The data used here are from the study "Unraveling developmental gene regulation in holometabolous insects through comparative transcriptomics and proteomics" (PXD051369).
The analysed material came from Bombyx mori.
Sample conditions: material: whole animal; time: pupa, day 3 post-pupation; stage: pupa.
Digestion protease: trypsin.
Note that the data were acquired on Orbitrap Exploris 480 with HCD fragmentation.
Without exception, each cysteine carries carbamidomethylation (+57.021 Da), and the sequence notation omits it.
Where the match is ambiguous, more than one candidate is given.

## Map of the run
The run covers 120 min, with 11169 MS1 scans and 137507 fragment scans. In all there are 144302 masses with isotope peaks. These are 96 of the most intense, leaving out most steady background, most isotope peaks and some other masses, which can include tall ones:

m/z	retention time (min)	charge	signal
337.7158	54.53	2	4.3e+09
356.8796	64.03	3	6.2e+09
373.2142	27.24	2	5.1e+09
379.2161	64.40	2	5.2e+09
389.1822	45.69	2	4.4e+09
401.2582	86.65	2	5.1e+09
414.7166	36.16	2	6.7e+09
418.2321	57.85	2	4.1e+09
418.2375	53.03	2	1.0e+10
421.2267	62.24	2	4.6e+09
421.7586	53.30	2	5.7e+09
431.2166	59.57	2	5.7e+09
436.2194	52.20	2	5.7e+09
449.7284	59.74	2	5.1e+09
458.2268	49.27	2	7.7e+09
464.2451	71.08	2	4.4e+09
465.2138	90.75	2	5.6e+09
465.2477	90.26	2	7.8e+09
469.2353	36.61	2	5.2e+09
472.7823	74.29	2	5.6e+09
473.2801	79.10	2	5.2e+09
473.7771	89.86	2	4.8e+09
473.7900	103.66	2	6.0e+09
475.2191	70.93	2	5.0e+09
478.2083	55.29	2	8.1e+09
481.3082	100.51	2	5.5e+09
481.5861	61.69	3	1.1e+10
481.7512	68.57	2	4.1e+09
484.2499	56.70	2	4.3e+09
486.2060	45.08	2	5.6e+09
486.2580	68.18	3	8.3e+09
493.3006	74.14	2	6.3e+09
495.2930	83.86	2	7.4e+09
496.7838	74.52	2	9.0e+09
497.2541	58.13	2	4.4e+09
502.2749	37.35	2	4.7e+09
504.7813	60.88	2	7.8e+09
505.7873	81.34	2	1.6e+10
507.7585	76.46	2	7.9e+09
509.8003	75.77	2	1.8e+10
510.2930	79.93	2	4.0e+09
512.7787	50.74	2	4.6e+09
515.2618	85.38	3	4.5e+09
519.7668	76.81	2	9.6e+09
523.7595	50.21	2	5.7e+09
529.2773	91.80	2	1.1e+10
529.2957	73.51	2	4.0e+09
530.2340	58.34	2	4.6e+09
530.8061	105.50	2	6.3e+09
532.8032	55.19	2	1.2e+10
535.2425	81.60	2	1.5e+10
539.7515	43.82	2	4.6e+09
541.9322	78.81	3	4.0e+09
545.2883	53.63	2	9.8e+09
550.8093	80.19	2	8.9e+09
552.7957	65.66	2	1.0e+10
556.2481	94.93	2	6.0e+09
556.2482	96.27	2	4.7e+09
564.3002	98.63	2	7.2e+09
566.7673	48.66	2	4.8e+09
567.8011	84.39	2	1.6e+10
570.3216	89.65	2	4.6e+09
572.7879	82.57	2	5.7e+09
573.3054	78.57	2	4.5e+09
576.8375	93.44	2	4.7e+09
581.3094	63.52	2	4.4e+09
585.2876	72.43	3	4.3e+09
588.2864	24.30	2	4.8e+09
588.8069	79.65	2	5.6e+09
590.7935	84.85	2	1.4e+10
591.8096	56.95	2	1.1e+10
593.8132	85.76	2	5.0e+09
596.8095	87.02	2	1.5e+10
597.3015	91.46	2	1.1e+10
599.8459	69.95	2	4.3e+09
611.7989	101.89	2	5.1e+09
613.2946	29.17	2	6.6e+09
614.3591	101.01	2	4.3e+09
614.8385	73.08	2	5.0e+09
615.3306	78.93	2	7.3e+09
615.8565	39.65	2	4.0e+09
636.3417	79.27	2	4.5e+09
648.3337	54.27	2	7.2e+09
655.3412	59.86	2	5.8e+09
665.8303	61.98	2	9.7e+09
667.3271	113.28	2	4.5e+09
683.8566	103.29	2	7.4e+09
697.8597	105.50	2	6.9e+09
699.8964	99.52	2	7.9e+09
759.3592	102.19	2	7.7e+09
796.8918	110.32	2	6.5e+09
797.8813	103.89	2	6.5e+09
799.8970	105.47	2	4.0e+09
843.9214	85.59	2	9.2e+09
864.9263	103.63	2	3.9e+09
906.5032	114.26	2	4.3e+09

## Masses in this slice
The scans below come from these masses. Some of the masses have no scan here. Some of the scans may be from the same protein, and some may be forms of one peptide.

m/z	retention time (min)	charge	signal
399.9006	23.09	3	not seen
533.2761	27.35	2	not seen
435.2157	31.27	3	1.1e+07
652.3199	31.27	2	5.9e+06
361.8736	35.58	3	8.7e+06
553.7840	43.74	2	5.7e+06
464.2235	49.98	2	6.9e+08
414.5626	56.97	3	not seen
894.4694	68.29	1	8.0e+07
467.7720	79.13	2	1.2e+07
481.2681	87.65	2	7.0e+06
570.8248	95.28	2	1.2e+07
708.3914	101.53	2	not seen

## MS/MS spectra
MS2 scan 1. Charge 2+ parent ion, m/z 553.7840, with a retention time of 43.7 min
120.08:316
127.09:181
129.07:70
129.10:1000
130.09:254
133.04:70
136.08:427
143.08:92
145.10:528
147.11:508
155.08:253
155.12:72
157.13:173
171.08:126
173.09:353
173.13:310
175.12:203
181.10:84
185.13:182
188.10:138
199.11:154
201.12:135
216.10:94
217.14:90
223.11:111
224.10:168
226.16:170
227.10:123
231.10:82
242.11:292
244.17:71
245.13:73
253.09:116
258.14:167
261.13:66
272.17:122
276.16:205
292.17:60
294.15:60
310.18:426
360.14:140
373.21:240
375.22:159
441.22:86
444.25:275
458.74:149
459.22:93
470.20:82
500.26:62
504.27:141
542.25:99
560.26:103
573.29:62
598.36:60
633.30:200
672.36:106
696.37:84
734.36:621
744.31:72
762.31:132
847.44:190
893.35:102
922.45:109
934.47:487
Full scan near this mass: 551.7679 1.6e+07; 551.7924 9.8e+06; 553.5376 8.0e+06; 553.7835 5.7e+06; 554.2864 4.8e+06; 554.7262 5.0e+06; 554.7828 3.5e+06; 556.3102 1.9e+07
Best candidate: ATSLTEEVEK, 99%
Protein: Microtubule-associated protein futsch (A0A8R2R473)
Annotation: [(147.11, "y1"), (276.16, "y2"), (375.22, "y3"), (504.27, "y4"), (734.36, "y6"), (847.44, "y7"), (934.47, "y8"), (173.09, "b2"), (373.21, "b4"), (129.10, "y1-H2O"), (130.09, "y1-NH3"), (258.14, "y2-H2O"), (458.74, "y8-H2O^2"), (155.08, "b2-H2O"), (242.11, "b3-H2O"), (145.10, "a2"), (173.13, "int SL-CO"), (201.12, "int SL"), (231.10, "int TE"), (360.14, "int TEE")]

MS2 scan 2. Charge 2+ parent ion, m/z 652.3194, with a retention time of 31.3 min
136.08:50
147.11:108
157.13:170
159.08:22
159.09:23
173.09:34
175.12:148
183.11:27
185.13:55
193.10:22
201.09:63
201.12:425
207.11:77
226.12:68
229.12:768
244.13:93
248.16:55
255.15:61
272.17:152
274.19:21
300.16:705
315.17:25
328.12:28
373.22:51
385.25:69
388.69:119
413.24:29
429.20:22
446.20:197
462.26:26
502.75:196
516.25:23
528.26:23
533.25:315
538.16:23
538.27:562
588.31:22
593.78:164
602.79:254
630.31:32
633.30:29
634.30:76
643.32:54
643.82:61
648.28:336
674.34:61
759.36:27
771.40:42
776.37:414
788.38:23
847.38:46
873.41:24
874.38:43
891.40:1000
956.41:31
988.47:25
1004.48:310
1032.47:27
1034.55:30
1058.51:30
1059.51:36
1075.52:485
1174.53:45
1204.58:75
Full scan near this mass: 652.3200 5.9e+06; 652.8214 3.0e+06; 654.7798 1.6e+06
Best candidate: VEALDKDCTPR, 75%
Annotation: [(175.12, "y1"), (272.17, "y2"), (373.22, "y3"), (533.25, "y4"), (648.28, "y5"), (776.37, "y6"), (388.69, "y6^2"), (891.40, "y7"), (446.20, "y7^2"), (1004.48, "y8"), (502.75, "y8^2"), (1075.52, "y9"), (538.27, "y9^2"), (602.79, "y10^2"), (229.12, "b2"), (300.16, "b3"), (413.24, "b4"), (528.26, "b5"), (771.40, "b7"), (1032.47, "b9"), (255.15, "y2-NH3"), (874.38, "y7-NH3"), (593.78, "y10-H2O^2"), (201.12, "a2"), (385.25, "a4"), (643.32, "parent-H2O^2"), (157.13, "int AL-CO"), (173.09, "int EA-CO"), (185.13, "int AL"), (201.09, "int EA"), (244.13, "int DK"), (643.82, "parent-H2O^2 isotope")]

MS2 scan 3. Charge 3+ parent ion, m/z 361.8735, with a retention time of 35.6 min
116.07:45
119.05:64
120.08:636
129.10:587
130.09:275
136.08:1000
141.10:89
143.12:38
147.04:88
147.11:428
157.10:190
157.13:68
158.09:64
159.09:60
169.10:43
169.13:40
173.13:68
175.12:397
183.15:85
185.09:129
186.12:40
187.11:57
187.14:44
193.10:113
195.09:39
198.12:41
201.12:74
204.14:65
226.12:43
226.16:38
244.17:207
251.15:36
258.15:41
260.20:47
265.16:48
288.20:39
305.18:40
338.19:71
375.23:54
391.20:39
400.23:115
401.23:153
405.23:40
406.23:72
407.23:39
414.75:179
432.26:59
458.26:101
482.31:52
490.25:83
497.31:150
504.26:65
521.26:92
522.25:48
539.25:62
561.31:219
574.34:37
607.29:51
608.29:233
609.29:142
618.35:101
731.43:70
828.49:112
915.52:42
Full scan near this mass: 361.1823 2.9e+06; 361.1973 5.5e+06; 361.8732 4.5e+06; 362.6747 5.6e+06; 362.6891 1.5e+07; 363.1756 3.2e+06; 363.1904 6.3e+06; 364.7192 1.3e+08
Best candidate: APSPIKDVEK, 90% or APSPLKVDEK, 5%
More than one sequence is compatible with the scan.
Protein: Microtubule-associated protein futsch (A0A8R2R473)
Annotation, taking the likeliest candidate: [(147.11, "y1"), (375.23, "y3"), (490.25, "y4"), (618.35, "y5"), (731.43, "y6"), (828.49, "y7"), (414.75, "y7^2"), (915.52, "y8"), (458.26, "y8^2"), (338.19, "y9^3"), (169.10, "b2"), (129.10, "y1-H2O"), (130.09, "y1-NH3"), (258.15, "y2-H2O"), (406.23, "y7-NH3^2"), (141.10, "a2")]

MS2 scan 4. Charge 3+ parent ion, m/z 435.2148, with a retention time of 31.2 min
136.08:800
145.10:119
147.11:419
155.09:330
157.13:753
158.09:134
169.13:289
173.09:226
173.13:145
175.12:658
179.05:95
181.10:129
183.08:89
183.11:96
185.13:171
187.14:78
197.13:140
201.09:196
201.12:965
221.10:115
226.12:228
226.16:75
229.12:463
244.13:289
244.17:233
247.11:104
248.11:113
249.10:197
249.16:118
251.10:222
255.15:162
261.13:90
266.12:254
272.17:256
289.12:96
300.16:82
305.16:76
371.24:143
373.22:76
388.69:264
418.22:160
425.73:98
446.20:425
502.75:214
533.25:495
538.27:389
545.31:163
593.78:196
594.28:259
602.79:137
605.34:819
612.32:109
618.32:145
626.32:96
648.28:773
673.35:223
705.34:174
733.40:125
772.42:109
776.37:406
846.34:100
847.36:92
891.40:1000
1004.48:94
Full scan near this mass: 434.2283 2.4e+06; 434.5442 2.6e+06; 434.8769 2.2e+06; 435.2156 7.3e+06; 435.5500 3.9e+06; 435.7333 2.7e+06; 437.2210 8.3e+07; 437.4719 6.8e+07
Best candidate: VEALDKDCTPR, 75%
Annotation: [(175.12, "y1"), (272.17, "y2"), (373.22, "y3"), (533.25, "y4"), (648.28, "y5"), (776.37, "y6"), (388.69, "y6^2"), (891.40, "y7"), (446.20, "y7^2"), (1004.48, "y8"), (502.75, "y8^2"), (538.27, "y9^2"), (602.79, "y10^2"), (229.12, "b2"), (300.16, "b3"), (158.09, "y1-NH3"), (255.15, "y2-NH3"), (593.78, "y10-H2O^2"), (594.28, "y10-NH3^2"), (201.12, "a2"), (157.13, "int AL-CO"), (173.09, "int EA-CO"), (183.08, "int EA-H2O"), (185.13, "int AL"), (201.09, "int EA"), (244.13, "int DK")]

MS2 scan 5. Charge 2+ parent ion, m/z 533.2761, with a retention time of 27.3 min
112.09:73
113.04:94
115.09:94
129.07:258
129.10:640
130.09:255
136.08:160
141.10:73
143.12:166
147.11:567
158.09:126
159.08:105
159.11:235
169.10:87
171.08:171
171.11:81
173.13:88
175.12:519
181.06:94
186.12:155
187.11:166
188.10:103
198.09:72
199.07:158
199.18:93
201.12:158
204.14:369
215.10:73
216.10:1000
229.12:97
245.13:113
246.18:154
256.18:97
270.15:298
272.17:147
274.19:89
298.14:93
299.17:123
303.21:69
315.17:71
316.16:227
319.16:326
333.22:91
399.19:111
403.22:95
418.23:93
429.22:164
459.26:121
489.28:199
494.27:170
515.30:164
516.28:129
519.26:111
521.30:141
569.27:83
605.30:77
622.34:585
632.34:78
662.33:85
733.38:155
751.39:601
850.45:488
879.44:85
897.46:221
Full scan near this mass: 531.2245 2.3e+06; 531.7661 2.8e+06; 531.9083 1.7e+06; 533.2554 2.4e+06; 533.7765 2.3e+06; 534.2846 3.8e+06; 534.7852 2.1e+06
Best candidate: TNVETSTSVK, 99%
Protein: Microtubule-associated protein futsch (A0A8R2R473)
Annotation: [(147.11, "y1"), (246.18, "y2"), (521.30, "y5"), (622.34, "y6"), (751.39, "y7"), (850.45, "y8"), (216.10, "b2"), (315.17, "b3"), (129.10, "y1-H2O"), (130.09, "y1-NH3"), (733.38, "y7-H2O"), (198.09, "b2-H2O"), (199.07, "b2-NH3"), (298.14, "b3-NH3"), (188.10, "a2")]

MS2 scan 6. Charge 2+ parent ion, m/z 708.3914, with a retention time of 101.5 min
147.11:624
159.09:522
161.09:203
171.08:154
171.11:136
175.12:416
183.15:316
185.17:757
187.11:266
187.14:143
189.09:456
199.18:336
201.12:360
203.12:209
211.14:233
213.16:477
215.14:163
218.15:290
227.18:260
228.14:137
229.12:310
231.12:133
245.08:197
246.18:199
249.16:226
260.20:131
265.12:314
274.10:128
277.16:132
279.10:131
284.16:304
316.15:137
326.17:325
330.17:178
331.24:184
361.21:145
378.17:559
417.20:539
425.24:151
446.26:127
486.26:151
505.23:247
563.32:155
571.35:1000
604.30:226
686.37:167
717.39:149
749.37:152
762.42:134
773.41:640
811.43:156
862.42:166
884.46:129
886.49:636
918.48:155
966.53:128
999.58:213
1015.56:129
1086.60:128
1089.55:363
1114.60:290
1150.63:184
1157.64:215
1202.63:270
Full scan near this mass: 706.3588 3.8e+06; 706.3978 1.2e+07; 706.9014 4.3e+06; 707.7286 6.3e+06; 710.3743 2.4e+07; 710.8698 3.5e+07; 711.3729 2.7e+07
Best candidate: STLDIISDPLDVK, 90%
Protein: Microtubule-associated protein futsch (A0A8R2R473)
Annotation: [(147.11, "y1"), (246.18, "y2"), (361.21, "y3"), (571.35, "y5"), (686.37, "y6"), (773.41, "y7"), (886.49, "y8"), (999.58, "y9"), (1114.60, "y10"), (189.09, "b2"), (417.20, "b4"), (171.08, "b2-H2O"), (284.16, "b3-H2O"), (161.09, "a2"), (316.15, "int ISD"), (326.17, "int DPL"), (330.17, "int TLD"), (425.24, "int PLDV")]

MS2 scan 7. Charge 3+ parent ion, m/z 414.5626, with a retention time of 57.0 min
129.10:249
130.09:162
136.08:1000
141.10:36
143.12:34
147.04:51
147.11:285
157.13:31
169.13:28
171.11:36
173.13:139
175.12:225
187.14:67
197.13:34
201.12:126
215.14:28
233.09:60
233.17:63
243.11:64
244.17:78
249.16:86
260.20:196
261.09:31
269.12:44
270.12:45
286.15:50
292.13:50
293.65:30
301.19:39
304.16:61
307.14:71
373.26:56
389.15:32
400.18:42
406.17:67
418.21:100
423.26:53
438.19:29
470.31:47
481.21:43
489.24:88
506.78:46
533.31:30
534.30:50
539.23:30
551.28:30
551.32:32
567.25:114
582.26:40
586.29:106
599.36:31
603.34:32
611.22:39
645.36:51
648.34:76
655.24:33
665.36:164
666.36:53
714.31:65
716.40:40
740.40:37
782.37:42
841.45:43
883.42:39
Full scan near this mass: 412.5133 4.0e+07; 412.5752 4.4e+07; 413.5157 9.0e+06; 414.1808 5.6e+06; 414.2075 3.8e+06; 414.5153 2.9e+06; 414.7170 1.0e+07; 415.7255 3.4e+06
Best candidate: VTSLTHLDDIK, 90%
Protein: Microtubule-associated protein futsch (A0A8R2R473)
Annotation: [(147.11, "y1"), (260.20, "y2"), (603.34, "y5"), (740.40, "y6"), (841.45, "y7"), (201.12, "b2"), (129.10, "y1-H2O"), (130.09, "y1-NH3"), (173.13, "a2")]

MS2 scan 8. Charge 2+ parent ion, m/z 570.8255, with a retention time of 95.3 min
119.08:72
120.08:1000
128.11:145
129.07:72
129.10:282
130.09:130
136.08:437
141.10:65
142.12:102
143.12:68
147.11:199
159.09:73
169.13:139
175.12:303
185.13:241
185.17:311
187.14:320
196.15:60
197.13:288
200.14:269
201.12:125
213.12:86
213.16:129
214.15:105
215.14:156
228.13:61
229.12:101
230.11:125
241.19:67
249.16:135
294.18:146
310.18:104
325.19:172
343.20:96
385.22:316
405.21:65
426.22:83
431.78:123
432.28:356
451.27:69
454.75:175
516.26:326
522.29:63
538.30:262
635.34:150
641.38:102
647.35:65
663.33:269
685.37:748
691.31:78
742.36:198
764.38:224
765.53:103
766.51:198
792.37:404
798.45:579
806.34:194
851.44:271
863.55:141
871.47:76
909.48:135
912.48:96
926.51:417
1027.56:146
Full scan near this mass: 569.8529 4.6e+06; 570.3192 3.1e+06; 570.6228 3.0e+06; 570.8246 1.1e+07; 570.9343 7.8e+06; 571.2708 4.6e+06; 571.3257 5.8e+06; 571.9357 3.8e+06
Best candidate: LTQIFSYLR, 99%
Protein: Protein Red (A0A8R2R2T1)
Annotation: [(175.12, "y1"), (451.27, "y3"), (538.30, "y4"), (685.37, "y5"), (798.45, "y6"), (926.51, "y7"), (1027.56, "y8"), (215.14, "b2"), (343.20, "b3"), (909.48, "y7-NH3"), (454.75, "y7-H2O^2"), (197.13, "b2-H2O"), (325.19, "b3-H2O"), (187.14, "a2"), (230.11, "int TQ"), (120.08, "imm F"), (136.08, "imm Y")]

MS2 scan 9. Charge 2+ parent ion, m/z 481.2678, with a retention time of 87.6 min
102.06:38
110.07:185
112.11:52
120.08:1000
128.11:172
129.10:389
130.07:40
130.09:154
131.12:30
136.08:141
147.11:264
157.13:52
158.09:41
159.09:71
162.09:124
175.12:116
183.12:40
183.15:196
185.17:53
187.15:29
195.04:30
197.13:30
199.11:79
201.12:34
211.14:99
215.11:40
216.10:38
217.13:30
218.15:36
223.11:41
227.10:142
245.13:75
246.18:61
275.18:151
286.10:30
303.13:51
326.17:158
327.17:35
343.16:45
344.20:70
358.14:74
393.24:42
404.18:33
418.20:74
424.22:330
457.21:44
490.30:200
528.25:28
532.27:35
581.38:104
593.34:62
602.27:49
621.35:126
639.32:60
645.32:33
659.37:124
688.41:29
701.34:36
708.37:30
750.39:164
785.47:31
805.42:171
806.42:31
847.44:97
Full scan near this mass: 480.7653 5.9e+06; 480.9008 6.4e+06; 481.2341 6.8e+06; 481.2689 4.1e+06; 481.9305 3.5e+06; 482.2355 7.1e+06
Best candidate: LPEMPFVK as its M+1 isotope, 99%
Protein: Microtubule-associated protein futsch (A0A8R2R473)
Annotation: [(147.11, "y1"), (246.18, "y2"), (490.30, "y4"), (621.35, "y5"), (750.39, "y6"), (847.44, "y7"), (424.22, "y7^2"), (211.14, "b2"), (129.10, "y1-H2O"), (130.09, "y1-NH3"), (183.15, "a2"), (199.11, "int PE-CO"), (217.13, "int PF-CO"), (227.10, "int PE"), (245.13, "int PF"), (344.20, "int PFV"), (358.14, "int PEM"), (602.27, "int PEMPF"), (701.34, "int PEMPFV"), (102.06, "imm E"), (120.08, "imm F")]

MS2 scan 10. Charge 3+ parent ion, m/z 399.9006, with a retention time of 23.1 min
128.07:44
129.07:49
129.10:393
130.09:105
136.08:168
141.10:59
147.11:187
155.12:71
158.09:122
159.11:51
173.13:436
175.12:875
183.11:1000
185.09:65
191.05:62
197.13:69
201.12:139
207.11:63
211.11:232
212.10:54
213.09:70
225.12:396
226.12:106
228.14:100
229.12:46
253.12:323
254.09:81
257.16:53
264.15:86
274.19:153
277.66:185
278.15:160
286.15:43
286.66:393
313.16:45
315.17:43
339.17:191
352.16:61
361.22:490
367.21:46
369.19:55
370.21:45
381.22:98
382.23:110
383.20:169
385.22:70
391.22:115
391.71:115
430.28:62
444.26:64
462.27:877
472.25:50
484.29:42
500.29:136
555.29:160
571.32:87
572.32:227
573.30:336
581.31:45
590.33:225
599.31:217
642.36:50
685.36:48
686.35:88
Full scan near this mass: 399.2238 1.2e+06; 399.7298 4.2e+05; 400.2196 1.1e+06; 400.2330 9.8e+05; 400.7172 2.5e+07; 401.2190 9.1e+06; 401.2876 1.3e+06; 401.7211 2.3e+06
Best candidate: no peptide assigned

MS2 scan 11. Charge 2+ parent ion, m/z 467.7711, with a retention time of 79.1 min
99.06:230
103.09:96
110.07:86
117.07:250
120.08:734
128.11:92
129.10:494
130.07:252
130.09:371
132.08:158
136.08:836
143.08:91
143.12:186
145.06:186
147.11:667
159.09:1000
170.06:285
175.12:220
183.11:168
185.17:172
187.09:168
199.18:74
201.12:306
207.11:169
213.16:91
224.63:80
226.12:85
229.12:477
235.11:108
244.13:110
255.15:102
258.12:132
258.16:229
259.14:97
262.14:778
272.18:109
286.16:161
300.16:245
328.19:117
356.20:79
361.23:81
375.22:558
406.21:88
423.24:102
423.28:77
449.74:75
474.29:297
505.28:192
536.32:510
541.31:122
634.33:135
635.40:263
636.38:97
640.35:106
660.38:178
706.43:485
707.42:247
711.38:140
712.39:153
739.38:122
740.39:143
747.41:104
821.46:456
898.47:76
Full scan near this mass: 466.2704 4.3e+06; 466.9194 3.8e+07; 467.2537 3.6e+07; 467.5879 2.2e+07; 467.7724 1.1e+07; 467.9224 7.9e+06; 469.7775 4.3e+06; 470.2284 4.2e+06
Best candidate: LDAVLFTR, 99%
Protein: Microtubule-associated protein futsch (A0A8R2R473)
Annotation: [(175.12, "y1"), (423.24, "y3"), (536.32, "y4"), (635.40, "y5"), (706.43, "y6"), (821.46, "y7"), (229.12, "b2"), (300.16, "b3"), (259.14, "y2-NH3"), (406.21, "y3-NH3"), (201.12, "a2"), (120.08, "imm F")]

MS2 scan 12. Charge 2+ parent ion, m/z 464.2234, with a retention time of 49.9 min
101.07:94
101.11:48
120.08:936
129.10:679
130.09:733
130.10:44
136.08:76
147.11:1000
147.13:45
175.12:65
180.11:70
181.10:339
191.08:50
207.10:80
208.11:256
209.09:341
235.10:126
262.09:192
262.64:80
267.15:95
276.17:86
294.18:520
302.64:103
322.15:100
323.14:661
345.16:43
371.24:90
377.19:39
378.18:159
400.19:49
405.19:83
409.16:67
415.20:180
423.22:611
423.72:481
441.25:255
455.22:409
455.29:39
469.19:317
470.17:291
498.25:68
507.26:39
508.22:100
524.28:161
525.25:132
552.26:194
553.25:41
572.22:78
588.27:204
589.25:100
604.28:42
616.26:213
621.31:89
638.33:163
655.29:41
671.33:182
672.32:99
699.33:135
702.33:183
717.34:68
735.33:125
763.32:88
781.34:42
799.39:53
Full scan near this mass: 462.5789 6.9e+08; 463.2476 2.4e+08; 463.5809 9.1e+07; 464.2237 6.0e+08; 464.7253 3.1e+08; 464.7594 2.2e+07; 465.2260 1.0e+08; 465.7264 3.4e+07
Best candidate: unassigned

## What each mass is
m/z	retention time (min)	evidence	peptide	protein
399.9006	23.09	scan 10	not assigned	-
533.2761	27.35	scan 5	TNVETSTSVK	Microtubule-associated protein futsch (A0A8R2R473)
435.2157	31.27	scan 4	VEALDKDCTPR (uncertain)	-
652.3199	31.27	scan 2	VEALDKDCTPR (uncertain)	-
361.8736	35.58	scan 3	APSPIKDVEK	Microtubule-associated protein futsch (A0A8R2R473)
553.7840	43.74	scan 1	ATSLTEEVEK	Microtubule-associated protein futsch (A0A8R2R473)
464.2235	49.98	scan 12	not assigned	-
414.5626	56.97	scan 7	VTSLTHLDDIK	Microtubule-associated protein futsch (A0A8R2R473)
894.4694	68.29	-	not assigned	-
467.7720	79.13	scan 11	LDAVLFTR	Microtubule-associated protein futsch (A0A8R2R473)
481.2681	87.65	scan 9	LPEMPFVK as its M+1 isotope	Microtubule-associated protein futsch (A0A8R2R473)
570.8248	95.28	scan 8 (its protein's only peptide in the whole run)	LTQIFSYLR	Protein Red (A0A8R2R2T1) (rests on one peptide)
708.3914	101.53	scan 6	STLDIISDPLDVK	Microtubule-associated protein futsch (A0A8R2R473)

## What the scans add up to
- Scans 1, 3, 5, 6, 7, 9 and 11: 7 peptides of Microtubule-associated protein futsch (A0A8R2R473). These scans cover residues 235-242, 339-346, 1908-1917, 1928-1938, 3145-3154, 9695-9707 and 10931-10940 of its 12191 residues.